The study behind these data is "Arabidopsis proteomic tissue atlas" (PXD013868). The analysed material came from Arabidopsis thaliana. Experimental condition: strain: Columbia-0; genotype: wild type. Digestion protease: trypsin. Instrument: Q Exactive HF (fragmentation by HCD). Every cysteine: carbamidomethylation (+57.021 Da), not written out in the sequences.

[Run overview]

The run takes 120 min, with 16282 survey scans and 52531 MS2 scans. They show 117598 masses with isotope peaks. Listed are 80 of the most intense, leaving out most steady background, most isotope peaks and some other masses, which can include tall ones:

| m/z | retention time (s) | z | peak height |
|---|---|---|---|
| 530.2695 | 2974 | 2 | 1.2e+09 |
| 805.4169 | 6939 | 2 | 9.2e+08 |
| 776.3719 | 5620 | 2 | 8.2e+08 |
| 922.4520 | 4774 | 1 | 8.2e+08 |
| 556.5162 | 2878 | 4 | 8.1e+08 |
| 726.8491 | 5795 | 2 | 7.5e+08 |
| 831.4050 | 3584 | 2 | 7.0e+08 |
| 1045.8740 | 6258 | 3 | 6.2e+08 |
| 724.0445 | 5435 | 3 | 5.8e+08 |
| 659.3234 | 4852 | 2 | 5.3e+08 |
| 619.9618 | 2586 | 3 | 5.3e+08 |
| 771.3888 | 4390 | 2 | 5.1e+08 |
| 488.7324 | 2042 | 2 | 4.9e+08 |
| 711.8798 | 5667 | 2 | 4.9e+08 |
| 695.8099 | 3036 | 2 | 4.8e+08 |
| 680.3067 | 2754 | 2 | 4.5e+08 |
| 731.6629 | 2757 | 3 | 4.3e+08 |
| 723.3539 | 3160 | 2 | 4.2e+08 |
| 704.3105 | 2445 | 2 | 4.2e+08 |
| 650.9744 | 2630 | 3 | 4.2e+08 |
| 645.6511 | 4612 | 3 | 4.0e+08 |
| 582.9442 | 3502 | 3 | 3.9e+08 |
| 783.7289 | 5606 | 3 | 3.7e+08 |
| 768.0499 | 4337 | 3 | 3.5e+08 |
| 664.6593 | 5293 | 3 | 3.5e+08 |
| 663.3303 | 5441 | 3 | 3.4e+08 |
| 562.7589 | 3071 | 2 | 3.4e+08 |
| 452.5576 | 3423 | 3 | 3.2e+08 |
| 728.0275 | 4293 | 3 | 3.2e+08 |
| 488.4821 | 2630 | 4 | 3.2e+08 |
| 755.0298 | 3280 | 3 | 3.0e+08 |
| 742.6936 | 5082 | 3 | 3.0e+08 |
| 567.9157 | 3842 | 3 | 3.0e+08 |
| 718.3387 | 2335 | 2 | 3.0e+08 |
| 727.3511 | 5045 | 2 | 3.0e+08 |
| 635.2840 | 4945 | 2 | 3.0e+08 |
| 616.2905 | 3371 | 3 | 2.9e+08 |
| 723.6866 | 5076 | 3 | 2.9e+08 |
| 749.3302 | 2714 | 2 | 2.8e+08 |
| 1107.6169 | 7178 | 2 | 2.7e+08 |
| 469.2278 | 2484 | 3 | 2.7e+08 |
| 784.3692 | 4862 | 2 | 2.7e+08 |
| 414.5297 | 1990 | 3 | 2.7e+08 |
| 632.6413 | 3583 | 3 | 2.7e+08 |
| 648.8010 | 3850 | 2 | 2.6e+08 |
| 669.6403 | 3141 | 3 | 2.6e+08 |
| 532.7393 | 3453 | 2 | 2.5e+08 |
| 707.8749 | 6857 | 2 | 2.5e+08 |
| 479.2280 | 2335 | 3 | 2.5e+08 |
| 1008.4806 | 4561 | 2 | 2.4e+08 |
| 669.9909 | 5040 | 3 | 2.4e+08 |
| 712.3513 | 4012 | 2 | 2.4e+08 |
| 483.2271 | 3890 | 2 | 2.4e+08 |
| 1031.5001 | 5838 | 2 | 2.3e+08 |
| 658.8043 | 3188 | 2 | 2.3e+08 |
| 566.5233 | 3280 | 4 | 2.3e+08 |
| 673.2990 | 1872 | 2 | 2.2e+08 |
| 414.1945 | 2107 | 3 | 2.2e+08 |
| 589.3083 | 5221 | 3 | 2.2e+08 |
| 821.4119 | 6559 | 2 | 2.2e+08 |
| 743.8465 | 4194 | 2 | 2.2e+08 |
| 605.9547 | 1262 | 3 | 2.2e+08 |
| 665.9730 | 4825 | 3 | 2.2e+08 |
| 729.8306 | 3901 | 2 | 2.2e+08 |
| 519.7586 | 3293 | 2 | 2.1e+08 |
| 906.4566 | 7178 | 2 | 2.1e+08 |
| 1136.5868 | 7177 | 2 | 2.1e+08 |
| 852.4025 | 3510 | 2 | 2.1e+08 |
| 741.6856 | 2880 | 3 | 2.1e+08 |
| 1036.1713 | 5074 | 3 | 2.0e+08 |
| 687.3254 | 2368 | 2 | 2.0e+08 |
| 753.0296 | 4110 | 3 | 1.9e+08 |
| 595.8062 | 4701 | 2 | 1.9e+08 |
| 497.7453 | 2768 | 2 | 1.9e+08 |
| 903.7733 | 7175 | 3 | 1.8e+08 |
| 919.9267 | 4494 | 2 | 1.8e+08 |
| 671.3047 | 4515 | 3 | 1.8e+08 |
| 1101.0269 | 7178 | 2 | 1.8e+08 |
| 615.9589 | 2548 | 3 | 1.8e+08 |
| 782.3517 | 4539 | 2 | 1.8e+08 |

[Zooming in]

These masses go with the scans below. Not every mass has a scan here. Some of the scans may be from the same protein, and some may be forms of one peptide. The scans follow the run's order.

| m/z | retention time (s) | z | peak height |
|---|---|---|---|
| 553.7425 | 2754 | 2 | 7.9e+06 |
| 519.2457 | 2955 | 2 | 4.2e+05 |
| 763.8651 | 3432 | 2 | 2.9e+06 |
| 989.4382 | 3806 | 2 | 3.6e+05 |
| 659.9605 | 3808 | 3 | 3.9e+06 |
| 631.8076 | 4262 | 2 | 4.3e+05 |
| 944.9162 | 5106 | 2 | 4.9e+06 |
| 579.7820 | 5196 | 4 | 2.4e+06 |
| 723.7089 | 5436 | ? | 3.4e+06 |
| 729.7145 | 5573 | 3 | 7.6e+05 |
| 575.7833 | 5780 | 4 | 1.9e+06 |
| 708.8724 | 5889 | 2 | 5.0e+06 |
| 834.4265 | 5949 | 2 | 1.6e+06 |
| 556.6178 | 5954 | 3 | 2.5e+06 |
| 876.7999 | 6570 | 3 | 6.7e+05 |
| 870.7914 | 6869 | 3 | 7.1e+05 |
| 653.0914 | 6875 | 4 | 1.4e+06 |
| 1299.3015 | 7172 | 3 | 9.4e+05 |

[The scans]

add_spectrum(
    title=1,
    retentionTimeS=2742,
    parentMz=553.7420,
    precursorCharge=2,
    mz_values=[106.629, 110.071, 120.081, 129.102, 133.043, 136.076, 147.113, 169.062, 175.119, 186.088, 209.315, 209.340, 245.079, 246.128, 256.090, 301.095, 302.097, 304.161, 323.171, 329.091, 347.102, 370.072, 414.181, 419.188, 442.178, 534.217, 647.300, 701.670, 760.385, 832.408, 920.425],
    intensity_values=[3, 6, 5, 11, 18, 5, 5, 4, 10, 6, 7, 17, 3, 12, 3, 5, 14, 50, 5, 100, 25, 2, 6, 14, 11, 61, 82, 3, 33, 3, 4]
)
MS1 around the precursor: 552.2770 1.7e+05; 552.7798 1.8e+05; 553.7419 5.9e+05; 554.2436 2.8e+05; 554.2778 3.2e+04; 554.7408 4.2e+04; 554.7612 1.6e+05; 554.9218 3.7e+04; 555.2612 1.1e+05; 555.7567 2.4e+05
Hits:
1. EGCLLDDER [high]
Source protein: Transducin family protein / WD-40 repeat family protein (At3g33530, F4JCM7)
What each peak is: imm(C(cam)) at 133.043, b2-H2O at 169.062, y1 at 175.119, DE internal at 245.079, y2 at 304.161, b3-H2O at 329.091, b3 at 347.102, y3 at 419.188, b4-H2O at 442.178, y4 at 534.217, y5 at 647.300, y6 at 760.385

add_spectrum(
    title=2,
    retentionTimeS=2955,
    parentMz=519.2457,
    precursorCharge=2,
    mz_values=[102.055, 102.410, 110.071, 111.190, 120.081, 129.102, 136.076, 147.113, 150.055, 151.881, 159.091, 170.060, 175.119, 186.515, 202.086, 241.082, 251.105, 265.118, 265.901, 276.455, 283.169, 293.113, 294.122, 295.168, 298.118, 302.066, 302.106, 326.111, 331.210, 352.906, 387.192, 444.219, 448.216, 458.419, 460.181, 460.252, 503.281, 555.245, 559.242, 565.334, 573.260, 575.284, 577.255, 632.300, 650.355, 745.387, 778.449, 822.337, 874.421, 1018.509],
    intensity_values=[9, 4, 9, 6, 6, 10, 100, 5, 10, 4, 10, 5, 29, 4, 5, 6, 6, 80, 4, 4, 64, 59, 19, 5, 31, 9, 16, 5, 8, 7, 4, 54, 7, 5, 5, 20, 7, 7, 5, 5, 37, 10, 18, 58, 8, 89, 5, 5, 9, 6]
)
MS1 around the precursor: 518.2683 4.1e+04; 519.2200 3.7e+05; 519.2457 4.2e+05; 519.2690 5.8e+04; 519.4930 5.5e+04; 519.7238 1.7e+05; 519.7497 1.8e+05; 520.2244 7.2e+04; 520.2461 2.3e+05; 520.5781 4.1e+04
Hits:
1. YELGDEVGR [fairly high]
Source protein: CDPK-related kinase 5 (CRK5, Q9SCS2)
What each peak is: imm(E) at 102.055, imm(Y) at 136.076, y1 at 175.119, a2 at 265.118, b2 at 293.113, y3 at 331.210, y4 at 460.252, y5 at 575.284, y6 at 632.300, y7 at 745.387, y8 at 874.421

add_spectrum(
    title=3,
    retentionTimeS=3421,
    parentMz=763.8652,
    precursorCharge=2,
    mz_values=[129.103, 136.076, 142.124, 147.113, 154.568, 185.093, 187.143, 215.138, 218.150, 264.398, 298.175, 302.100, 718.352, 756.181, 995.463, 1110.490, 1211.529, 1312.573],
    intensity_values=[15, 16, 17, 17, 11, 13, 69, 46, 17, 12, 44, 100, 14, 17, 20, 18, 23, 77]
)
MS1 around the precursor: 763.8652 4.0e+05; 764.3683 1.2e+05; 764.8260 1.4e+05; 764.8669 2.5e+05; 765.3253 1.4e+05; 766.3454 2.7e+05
Hits:
1. LTTTDNYEEELAK [high]
Source protein: Ankyrin repeat domain-containing protein EMB506, chloroplastic (EMB506, Q9SQK3)
What each peak is: y1-H2O at 129.103, imm(Y) at 136.076, y1 at 147.113, a2 at 187.143, b2 at 215.138, y2 at 218.150, b3-H2O at 298.175, y6 at 718.352, y8 at 995.463, y9 at 1110.490, y10 at 1211.529, y11 at 1312.573

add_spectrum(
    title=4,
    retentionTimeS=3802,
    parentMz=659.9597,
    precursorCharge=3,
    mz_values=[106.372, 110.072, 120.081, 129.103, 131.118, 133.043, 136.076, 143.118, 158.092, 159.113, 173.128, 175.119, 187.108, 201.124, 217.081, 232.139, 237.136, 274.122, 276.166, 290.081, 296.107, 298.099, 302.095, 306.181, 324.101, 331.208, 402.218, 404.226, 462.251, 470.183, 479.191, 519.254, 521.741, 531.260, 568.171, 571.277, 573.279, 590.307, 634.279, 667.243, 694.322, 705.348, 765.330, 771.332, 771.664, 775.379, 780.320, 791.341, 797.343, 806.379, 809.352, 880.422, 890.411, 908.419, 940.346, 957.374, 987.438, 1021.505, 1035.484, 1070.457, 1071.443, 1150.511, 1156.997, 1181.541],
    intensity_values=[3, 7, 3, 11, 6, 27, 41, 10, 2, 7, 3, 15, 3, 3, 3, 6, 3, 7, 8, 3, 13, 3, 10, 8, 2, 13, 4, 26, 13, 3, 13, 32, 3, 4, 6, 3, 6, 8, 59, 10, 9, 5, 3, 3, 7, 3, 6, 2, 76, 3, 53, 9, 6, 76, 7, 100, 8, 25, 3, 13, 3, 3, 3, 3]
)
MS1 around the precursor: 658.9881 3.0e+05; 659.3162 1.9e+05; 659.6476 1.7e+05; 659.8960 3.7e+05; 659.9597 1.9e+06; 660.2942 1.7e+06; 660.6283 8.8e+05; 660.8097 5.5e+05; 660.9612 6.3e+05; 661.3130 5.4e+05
Hits:
1. KLCEYDVICYDDQTR [high]
Source protein: Alpha/beta-Hydrolases superfamily protein (MAGL5, Q9FVW6)
What each peak is: imm(C(cam)) at 133.043, imm(Y) at 136.076, y1-NH3 at 158.092, y1 at 175.119, LC internal at 274.122, y2 at 276.166, CE internal at 290.081, CY-CO internal at 296.107, CY internal at 324.101, b3 at 402.218, y3 at 404.226, y7-H2O(2+) at 470.183, y7(2+) at 479.191, y4 at 519.254, b4 at 531.260, CEYD internal at 568.171, y5 at 634.279, b5 at 694.322, y6-NH3 at 780.320, b6-H2O at 791.341, y6 at 797.343, b6 at 809.352, a7 at 880.422, b7-H2O at 890.411, b7 at 908.419, y7-NH3 at 940.346, y7 at 957.374, b8 at 1021.505, y8 at 1070.457, b9 at 1181.541

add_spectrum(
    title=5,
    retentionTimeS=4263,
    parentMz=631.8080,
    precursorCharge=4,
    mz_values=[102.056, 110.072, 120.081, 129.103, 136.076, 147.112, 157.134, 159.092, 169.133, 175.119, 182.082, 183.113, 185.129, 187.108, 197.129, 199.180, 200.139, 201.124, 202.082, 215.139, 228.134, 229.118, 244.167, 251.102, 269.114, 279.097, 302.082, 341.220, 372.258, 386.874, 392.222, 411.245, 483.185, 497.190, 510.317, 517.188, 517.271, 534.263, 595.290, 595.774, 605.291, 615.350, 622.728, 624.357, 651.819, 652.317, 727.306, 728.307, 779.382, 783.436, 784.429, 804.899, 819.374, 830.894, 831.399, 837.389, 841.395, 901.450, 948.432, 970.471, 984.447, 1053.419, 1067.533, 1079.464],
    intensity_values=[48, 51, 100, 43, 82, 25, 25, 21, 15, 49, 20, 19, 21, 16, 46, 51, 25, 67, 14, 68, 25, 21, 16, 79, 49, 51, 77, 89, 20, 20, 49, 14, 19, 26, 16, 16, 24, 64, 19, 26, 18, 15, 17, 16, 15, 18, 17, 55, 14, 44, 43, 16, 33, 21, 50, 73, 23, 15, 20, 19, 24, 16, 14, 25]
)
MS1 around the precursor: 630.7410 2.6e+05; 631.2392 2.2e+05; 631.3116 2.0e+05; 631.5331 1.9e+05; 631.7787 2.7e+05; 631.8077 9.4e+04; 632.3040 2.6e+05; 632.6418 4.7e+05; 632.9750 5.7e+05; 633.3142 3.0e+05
Hits: no peptide assigned

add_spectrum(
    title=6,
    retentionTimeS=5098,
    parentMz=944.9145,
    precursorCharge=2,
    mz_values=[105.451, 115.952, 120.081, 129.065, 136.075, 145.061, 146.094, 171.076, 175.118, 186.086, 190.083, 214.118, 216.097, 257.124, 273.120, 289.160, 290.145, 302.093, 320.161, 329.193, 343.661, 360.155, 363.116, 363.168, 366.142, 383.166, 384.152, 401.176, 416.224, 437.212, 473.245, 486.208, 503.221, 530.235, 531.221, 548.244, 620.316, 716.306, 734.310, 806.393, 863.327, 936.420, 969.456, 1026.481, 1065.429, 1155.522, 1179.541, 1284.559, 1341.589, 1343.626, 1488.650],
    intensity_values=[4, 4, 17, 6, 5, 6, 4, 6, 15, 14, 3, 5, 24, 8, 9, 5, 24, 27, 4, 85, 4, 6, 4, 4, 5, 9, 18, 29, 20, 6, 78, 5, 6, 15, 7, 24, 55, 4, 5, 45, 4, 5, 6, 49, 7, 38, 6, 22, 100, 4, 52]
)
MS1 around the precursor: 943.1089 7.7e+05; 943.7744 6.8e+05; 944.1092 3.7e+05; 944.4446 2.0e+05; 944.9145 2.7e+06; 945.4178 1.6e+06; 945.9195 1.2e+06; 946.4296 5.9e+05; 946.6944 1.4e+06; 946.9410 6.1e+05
Hits:
1. SGAGQFGEEGYWFGSPGR [high]
Source protein: RNA-binding (RRM/RBD/RNP motifs) family protein (At3g21100, A0A1I9LQK5)
What each peak is: imm(F) at 120.081, GA internal at 129.065, imm(Y) at 136.075, b2 at 145.061, y1 at 175.118, GQ internal at 186.086, b3 at 216.097, AGQ internal at 257.124, b4 at 273.120, y3 at 329.193, b5-H2O at 383.166, b5-NH3 at 384.152, b5 at 401.176, y4 at 416.224, y5 at 473.245, b6-H2O at 530.235, b6-NH3 at 531.221, b6 at 548.244, y6 at 620.316, b8-H2O at 716.306, b8 at 734.310, y7 at 806.393, y8 at 969.456, y9 at 1026.481, b11-H2O at 1065.429, y10 at 1155.522, y11 at 1284.559, y12 at 1341.589, y13 at 1488.650

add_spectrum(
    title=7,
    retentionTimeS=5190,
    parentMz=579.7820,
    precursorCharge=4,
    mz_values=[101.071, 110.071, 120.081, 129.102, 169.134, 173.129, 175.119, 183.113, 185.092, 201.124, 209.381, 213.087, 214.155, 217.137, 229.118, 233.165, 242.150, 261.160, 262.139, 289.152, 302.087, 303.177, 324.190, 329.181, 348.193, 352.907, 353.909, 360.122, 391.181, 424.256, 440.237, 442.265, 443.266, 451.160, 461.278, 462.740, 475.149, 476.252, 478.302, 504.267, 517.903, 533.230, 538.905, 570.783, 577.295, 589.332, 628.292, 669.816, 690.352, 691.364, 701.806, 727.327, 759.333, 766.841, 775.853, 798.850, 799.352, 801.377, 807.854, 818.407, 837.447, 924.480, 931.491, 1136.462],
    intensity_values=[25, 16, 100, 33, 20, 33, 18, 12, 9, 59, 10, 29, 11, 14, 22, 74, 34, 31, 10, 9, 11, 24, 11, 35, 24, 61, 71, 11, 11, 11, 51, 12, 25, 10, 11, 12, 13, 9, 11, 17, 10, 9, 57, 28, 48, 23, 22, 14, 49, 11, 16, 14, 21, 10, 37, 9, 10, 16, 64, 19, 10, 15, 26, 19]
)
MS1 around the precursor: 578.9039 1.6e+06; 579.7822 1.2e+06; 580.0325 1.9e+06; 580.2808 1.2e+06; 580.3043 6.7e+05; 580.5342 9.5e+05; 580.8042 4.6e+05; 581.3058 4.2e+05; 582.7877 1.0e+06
Hits:
1. FLSLQLPDM(+15.99)DSESFLHHQR [high]
Source protein: RNA-binding (RRM/RBD/RNP motifs) family protein (At3g21100, A0A1I9LQK5)
What each peak is: imm(Q) at 101.071, imm(H) at 110.071, imm(F) at 120.081, LS-CO internal at 173.129, y1 at 175.119, LS-H2O internal at 183.113, PD-CO internal at 185.092, LS internal at 201.124, PD internal at 213.087, LQ-CO internal at 214.155, a2 at 233.165, LQ internal at 242.150, b2 at 261.160, y4(2+) at 289.152, y2 at 303.177, SLQ internal at 329.181, b3 at 348.193, PDM(+15.99) internal at 360.122, y3 at 440.237, LSLQ internal at 442.265, b4-H2O at 443.266, b4 at 461.278, y7(2+) at 462.740, PDM(+15.99)D internal at 475.149, y13(3+) at 538.905, y9(2+) at 570.783, y4 at 577.295, b5 at 589.332, y10(2+) at 628.292, y11-CH4SO(2+) at 669.816, y11(2+) at 701.806, y12-CH4SO(2+) at 727.327, y12(2+) at 759.333, y13-CH4SO(2+) at 775.853, y13-H2O(2+) at 798.850, y13-H2O(2+)+i at 799.352, y13(2+) at 807.854, y6 at 837.447, y7 at 924.480
Probable second peptide in the scan: EVLQWLEDK, 2+, precursor 580.30. Ions: b2 at 229.118, y2 at 262.139, y3 at 391.181, y4 at 504.267, y6 at 818.407, y7 at 931.491

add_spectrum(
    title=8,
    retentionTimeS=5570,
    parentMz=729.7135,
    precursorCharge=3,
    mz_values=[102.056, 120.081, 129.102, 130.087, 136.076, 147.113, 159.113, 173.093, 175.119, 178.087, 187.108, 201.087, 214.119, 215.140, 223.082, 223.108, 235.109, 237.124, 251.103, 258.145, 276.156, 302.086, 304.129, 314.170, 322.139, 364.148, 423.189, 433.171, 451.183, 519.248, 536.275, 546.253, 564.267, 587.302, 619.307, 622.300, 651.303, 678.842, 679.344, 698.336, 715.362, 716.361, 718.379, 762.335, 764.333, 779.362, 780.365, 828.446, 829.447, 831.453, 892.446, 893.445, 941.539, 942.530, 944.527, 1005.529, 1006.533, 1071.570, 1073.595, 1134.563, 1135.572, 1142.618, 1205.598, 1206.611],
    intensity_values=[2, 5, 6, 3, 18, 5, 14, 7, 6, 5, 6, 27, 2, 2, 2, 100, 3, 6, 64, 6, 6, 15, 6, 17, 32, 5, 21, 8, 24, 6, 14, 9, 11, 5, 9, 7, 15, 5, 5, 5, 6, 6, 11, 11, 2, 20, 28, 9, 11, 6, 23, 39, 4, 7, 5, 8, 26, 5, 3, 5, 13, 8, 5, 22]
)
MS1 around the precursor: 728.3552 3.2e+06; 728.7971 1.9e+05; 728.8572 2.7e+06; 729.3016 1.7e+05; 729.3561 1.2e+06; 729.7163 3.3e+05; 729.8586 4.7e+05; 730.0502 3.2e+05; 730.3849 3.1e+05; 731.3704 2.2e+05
Hits:
1. SVEQIKEHYELLVEDVTR [fairly high]
Source protein: Transcription factor SRM1 (SRM1, Q9FNN6)
What each peak is: imm(E) at 102.056, imm(Y) at 136.076, a2 at 159.113, y1 at 175.119, b2 at 187.108, y4-NH3(2+) at 237.124, y5 at 619.307, b10(2+) at 622.300, b11(2+) at 678.842, b11(2+)+i at 679.344, y6 at 718.379, y7 at 831.453, y8 at 944.527, y9 at 1073.595
Probable second peptide in the scan: SYAELLQDLM(+15.99)EK, 2+, precursor 728.36. Ions: y1 at 147.113, b2 at 251.103, y2 at 276.156, b3 at 322.139, y3 at 423.189, b4 at 451.183, y4 at 536.275, b5 at 564.267, y5 at 651.303, y6 at 779.362, y7 at 892.446, y8 at 1005.529

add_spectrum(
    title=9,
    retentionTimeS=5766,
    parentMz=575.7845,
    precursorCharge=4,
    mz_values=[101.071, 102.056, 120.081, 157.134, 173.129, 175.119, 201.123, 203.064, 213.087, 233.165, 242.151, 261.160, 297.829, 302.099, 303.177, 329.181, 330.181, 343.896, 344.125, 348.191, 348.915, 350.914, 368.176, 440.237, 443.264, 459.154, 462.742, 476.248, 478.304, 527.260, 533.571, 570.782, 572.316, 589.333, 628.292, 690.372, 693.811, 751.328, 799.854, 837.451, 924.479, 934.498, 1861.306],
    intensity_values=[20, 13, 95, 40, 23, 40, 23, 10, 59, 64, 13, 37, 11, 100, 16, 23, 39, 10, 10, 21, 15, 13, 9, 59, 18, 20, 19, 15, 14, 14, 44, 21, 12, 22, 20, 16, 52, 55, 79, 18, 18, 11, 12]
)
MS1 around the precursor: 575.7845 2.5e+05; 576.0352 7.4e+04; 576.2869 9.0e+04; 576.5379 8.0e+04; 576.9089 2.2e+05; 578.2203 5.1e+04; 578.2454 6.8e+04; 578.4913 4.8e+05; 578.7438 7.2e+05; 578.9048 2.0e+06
Against scan 7, this peptide measures about 15.99 Da lighter. Recurring here: scan 7's y1, y2, y3, y6, y7, y7(2+), y9(2+) and y10(2+). Moved by the same mass, divided by the ion's charge: that scan's y11(2+) to 693.811, y12(2+) to 751.328, y13(2+) to 799.854, y13(3+) to 533.571.
Hits:
1. FLSLQLPDMDSESFLHHQR [high]
Source protein: RNA-binding (RRM/RBD/RNP motifs) family protein (At3g21100, A0A1I9LQK5)
What each peak is: imm(Q) at 101.071, imm(E) at 102.056, imm(F) at 120.081, LS-CO internal at 173.129, y1 at 175.119, LS internal at 201.123, DS internal at 203.064, PD internal at 213.087, a2 at 233.165, LQ internal at 242.151, b2 at 261.160, y2 at 303.177, SLQ internal at 329.181, b3-H2O at 330.181, PDM internal at 344.125, b3 at 348.191, y3 at 440.237, b4-H2O at 443.264, PDMD internal at 459.154, y7(2+) at 462.742, y8(2+) at 527.260, y13(3+) at 533.571, y9(2+) at 570.782, b5-NH3 at 572.316, b5 at 589.333, y10(2+) at 628.292, y5 at 690.372, y11(2+) at 693.811, y12(2+) at 751.328, y13(2+) at 799.854, y6 at 837.451, y7 at 924.479

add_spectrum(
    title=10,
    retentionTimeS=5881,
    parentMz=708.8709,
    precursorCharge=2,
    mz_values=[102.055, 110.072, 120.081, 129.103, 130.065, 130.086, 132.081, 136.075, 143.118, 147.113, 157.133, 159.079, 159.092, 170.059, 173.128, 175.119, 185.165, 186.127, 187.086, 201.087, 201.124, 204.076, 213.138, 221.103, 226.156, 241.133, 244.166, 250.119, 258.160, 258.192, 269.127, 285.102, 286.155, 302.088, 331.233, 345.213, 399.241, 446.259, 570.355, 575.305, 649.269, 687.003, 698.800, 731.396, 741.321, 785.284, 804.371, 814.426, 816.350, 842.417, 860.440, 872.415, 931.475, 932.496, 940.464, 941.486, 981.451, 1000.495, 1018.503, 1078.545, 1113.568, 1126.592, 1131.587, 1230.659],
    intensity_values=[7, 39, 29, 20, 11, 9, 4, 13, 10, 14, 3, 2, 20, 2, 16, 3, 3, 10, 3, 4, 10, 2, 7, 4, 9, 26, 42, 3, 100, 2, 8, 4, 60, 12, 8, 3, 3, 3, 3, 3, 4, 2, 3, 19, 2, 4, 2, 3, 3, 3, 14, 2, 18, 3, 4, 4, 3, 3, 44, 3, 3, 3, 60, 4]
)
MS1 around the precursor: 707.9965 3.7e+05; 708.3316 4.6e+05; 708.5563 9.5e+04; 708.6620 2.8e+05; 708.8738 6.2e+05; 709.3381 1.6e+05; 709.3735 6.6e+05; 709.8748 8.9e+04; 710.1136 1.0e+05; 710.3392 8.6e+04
Hits:
1. WVLSAEGVEDALK [high]
Source protein: Transducin family protein / WD-40 repeat family protein (At3g33530, F4JCM7)
What each peak is: imm(E) at 102.055, y1-H2O at 129.103, y1-NH3 at 130.086, y1 at 147.113, imm(W) at 159.092, LS-CO internal at 173.128, AE internal at 201.087, LS internal at 201.124, a2 at 258.160, b2 at 286.155, y3 at 331.233, b3 at 399.241, y4 at 446.259, y5 at 575.305, y7 at 731.396, y8-H2O at 842.417, y8 at 860.440, y9 at 931.475, y10-H2O at 1000.495, y10 at 1018.503, y11-H2O at 1113.568, y11 at 1131.587, y12 at 1230.659

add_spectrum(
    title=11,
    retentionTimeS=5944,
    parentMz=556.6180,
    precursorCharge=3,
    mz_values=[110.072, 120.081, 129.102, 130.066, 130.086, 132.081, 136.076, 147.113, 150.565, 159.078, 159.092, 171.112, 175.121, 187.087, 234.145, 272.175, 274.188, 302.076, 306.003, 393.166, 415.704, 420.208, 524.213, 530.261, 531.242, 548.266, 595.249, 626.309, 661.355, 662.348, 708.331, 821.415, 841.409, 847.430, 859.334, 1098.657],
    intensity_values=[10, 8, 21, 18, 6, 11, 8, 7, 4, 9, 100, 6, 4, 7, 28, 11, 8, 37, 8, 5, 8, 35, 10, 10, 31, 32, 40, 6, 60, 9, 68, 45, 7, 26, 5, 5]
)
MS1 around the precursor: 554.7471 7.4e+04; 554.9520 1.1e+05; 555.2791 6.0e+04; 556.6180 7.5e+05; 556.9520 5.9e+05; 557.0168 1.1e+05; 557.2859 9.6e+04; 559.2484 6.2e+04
Hits:
1. DAAHEALLWLQGESK [high]
Source protein: DExH-box ATP-dependent RNA helicase DExH3 (At1g48650, F4HYJ7)
What each peak is: imm(H) at 110.072, y1-H2O at 129.102, y1-NH3 at 130.086, y1 at 147.113, a2 at 159.078, imm(W) at 159.092, y2 at 234.145, y7-NH3(2+) at 415.704, y4 at 420.208, b5 at 524.213, y5-H2O at 530.261, y5-NH3 at 531.242, y5 at 548.266, b6 at 595.249, y6 at 661.355, b7 at 708.331, b8 at 821.415, y7 at 847.430

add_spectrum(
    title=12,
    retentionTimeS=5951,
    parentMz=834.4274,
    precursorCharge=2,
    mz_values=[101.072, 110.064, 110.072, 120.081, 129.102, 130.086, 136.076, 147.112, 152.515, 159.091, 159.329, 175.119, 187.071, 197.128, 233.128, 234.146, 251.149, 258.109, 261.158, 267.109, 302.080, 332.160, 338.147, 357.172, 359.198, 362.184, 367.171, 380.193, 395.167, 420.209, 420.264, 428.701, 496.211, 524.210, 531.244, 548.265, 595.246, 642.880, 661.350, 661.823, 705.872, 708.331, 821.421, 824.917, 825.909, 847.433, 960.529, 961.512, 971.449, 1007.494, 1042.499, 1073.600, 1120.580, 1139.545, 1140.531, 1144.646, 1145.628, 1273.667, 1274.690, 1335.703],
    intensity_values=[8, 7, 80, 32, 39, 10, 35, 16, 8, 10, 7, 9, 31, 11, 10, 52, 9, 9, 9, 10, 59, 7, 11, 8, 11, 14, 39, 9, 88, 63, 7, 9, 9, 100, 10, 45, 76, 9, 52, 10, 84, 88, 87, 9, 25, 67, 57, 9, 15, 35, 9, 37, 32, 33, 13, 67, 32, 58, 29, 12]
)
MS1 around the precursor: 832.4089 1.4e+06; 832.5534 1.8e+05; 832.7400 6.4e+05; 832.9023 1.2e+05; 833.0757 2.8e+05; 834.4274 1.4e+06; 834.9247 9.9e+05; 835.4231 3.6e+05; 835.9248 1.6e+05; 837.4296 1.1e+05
The same neutral mass as scan 11, at another charge and at about the same time. Recurring here: that scan's b7, b8, y1, y2, y4, y5, y6 and y7.
Hits:
1. DAAHEALLWLQGESK [fairly high]
Source protein: DExH-box ATP-dependent RNA helicase DExH3 (At1g48650, F4HYJ7)
What each peak is: imm(Q) at 101.072, imm(H) at 110.072, y1-H2O at 129.102, y1-NH3 at 130.086, y1 at 147.112, imm(W) at 159.091, b2 at 187.071, y2 at 234.146, b3 at 258.109, HE internal at 267.109, AHE internal at 338.147, a4 at 367.171, b4 at 395.167, y4 at 420.209, b5 at 524.210, y5-NH3 at 531.244, y5 at 548.265, b6 at 595.246, y6 at 661.350, y12(2+) at 705.872, b7 at 708.331, b8 at 821.421, parent-NH3(2+) at 825.909, y7 at 847.433, b9 at 1007.494, y9 at 1073.600, b10 at 1120.580, y10 at 1144.646, y11 at 1273.667

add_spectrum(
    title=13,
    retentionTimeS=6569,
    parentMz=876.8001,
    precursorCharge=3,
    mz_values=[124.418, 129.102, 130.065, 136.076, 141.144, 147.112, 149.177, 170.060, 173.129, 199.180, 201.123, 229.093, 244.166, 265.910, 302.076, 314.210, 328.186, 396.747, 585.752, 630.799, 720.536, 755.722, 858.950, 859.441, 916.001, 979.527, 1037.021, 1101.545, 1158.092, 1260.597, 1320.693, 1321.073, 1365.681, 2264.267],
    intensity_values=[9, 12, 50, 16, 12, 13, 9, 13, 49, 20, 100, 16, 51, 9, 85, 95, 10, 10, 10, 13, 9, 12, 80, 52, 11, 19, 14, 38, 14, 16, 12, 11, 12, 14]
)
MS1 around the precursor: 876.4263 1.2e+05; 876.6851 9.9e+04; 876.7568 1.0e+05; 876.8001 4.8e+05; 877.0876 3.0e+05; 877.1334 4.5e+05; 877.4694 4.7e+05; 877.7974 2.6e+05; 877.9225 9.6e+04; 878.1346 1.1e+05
Hits:
1. SLLIEDGALPWIVQHANDEAAPIR [fairly high]
Source protein: Kinesin-like protein KIN-UB (KINUB, Q9LPC6)
What each peak is: a2 at 173.129, b2 at 201.123, b3 at 314.210, y15(2+) at 858.950, y18(2+) at 979.527, y19(2+) at 1037.021, y20(2+) at 1101.545, y21(2+) at 1158.092

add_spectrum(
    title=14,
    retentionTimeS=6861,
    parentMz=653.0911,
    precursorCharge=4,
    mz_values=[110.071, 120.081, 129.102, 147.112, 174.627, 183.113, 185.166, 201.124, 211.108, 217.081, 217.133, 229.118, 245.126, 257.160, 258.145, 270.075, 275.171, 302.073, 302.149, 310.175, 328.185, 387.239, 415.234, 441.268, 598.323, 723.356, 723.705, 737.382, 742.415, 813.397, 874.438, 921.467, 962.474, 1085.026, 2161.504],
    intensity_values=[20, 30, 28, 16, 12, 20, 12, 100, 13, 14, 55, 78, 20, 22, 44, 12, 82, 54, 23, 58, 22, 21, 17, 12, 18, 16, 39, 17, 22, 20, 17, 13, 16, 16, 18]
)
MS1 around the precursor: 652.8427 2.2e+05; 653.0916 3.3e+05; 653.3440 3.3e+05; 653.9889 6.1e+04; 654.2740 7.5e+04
Hits:
1. EVVLPFGLQSEVDAHLHSFLDQK isolated at M+1 [high]
Source protein: DExH-box ATP-dependent RNA helicase DExH3 (At1g48650, F4HYJ7)
What each peak is: imm(H) at 110.071, imm(F) at 120.081, y1-H2O at 129.102, y1 at 147.112, a2 at 201.124, b2-H2O at 211.108, SE internal at 217.081, PF-CO internal at 217.133, b2 at 229.118, PF internal at 245.126, y2-H2O at 257.160, y2-NH3 at 258.145, y2 at 275.171, PFG internal at 302.149, b3-H2O at 310.175, b3 at 328.185, LPFG internal at 415.234, b4 at 441.268, y19(3+) at 723.356, y6 at 737.382, b7 at 742.415, y14(2+) at 813.397, y7 at 874.438, y17(2+) at 962.474

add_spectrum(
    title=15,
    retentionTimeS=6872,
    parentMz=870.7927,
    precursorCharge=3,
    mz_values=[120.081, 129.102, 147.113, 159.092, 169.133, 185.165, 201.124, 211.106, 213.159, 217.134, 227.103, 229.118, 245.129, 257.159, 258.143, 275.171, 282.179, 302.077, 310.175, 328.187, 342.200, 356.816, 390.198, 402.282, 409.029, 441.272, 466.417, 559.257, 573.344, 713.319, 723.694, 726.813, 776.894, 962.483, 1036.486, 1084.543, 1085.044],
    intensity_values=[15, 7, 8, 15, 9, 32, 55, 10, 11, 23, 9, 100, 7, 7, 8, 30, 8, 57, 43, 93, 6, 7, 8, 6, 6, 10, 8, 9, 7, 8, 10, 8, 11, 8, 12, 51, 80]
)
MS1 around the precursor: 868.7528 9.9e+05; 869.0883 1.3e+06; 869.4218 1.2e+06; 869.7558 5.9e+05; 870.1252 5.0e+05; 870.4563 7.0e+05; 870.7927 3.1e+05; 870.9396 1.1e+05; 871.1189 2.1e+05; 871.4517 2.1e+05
Hits:
1. EVVLPFGLQSEVDAHLHSFLDQK isolated at M+2 [fairly high]
Source protein: DExH-box ATP-dependent RNA helicase DExH3 (At1g48650, F4HYJ7)
What each peak is: imm(F) at 120.081, y1-H2O at 129.102, y1 at 147.113, VL-CO internal at 185.165, a2 at 201.124, b2-H2O at 211.106, VL internal at 213.159, PF-CO internal at 217.134, b2 at 229.118, PF internal at 245.129, y2-H2O at 257.159, y2-NH3 at 258.143, y2 at 275.171, b3-H2O at 310.175, b3 at 328.187, y3 at 390.198, b4 at 441.272, y17(2+) at 962.483, y19(2+) at 1084.543, y19(2+)+i at 1085.044

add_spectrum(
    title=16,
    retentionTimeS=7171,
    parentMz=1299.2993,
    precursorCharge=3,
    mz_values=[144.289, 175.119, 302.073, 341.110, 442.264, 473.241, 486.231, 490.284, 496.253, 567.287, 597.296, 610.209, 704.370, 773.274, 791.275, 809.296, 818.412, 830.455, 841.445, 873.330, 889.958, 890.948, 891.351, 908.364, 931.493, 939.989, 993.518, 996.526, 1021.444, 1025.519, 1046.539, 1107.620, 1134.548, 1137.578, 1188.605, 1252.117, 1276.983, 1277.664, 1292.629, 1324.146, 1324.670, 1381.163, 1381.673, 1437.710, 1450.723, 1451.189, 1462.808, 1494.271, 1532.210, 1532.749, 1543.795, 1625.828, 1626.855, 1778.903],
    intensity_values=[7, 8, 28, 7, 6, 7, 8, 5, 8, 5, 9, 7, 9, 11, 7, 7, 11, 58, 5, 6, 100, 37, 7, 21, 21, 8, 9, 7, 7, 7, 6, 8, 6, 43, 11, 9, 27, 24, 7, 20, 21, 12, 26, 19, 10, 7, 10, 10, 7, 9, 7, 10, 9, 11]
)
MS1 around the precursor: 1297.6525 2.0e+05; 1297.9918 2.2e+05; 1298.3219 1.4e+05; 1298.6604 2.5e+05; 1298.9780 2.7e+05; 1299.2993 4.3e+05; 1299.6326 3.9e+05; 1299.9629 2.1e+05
Hits:
1. ENDEGTYVLLNGSGATPQGNVPFLDLFDINTGNKER isolated at M+1 [fairly high]
Source protein: Probable glutamyl endopeptidase, chloroplastic (GEP, Q8VZF3)
What each peak is: y1 at 175.119, b3-H2O at 341.110, PFLD internal at 473.241, PQGNV internal at 496.253, y10(2+) at 597.296, y6 at 704.370, b7-H2O at 791.275, b7 at 809.296, y7 at 818.412, y14(2+) at 841.445, y15(2+) at 889.958, b8-NH3 at 891.351, b8 at 908.364, y8 at 931.493, y17(2+) at 996.526, b9 at 1021.444, y9 at 1046.539, b10 at 1134.548, y20(2+) at 1137.578, y23(2+) at 1252.117, y25(2+) at 1324.146, y26(2+) at 1381.163, y26(2+)+i at 1381.673, y27(2+) at 1437.710, y28(2+) at 1494.271, y29(2+) at 1543.795, y15 at 1778.903

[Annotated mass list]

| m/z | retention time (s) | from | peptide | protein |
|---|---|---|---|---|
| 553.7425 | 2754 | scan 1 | EGCLLDDER | Transducin family protein / WD-40 repeat family protein (F4JCM7) |
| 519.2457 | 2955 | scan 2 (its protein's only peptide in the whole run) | YELGDEVGR | CRK5 (rests on one peptide) |
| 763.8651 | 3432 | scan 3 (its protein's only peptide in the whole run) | LTTTDNYEEELAK | EMB506 (rests on one peptide) |
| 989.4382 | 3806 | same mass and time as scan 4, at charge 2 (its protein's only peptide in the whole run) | KLCEYDVICYDDQTR | MAGL5 (rests on one peptide) |
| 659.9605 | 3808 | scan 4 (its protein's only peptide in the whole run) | KLCEYDVICYDDQTR | MAGL5 (rests on one peptide) |
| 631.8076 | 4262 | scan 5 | unknown | - |
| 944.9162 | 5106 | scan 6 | SGAGQFGEEGYWFGSPGR | RNA-binding (RRM/RBD/RNP motifs) family protein (A0A1I9LQK5) |
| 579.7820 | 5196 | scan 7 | FLSLQLPDM(+15.99)DSESFLHHQR | RNA-binding (RRM/RBD/RNP motifs) family protein (A0A1I9LQK5) |
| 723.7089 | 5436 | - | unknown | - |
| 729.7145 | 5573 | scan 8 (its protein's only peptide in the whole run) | SVEQIKEHYELLVEDVTR | SRM1 (rests on one peptide) |
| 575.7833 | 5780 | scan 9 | FLSLQLPDMDSESFLHHQR | RNA-binding (RRM/RBD/RNP motifs) family protein (A0A1I9LQK5) |
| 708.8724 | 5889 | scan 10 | WVLSAEGVEDALK | Transducin family protein / WD-40 repeat family protein (F4JCM7) |
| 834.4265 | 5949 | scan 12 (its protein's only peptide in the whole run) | DAAHEALLWLQGESK | At1g48650 (rests on one peptide) |
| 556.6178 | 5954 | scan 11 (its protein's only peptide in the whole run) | DAAHEALLWLQGESK | At1g48650 (rests on one peptide) |
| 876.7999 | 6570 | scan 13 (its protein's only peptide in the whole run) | SLLIEDGALPWIVQHANDEAAPIR | KINUB (rests on one peptide) |
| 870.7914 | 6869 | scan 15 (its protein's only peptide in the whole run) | EVVLPFGLQSEVDAHLHSFLDQK isolated at M+2 | At1g48650 (rests on one peptide) |
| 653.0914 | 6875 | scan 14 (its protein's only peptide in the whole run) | EVVLPFGLQSEVDAHLHSFLDQK isolated at M+1 | At1g48650 (rests on one peptide) |
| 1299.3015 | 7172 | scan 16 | ENDEGTYVLLNGSGATPQGNVPFLDLFDINTGNKER isolated at M+1 | GEP |

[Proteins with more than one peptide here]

- Scans 1 and 10: 2 peptides of Transducin family protein / WD-40 repeat family protein (At3g33530, F4JCM7). These scans cover residues 406-418 and 1015-1023 of its 1376 residues.
- Scans 6, 7 and 9: 2 peptides of RNA-binding (RRM/RBD/RNP motifs) family protein (At3g21100, A0A1I9LQK5). These scans cover residues 283-300 and 467-485 of its 603 residues.
- Scans 11, 12, 14 and 15: 2 peptides of DExH-box ATP-dependent RNA helicase DExH3 (At1g48650, F4HYJ7). These scans cover residues 207-229 and 1154-1168 of its 1197 residues.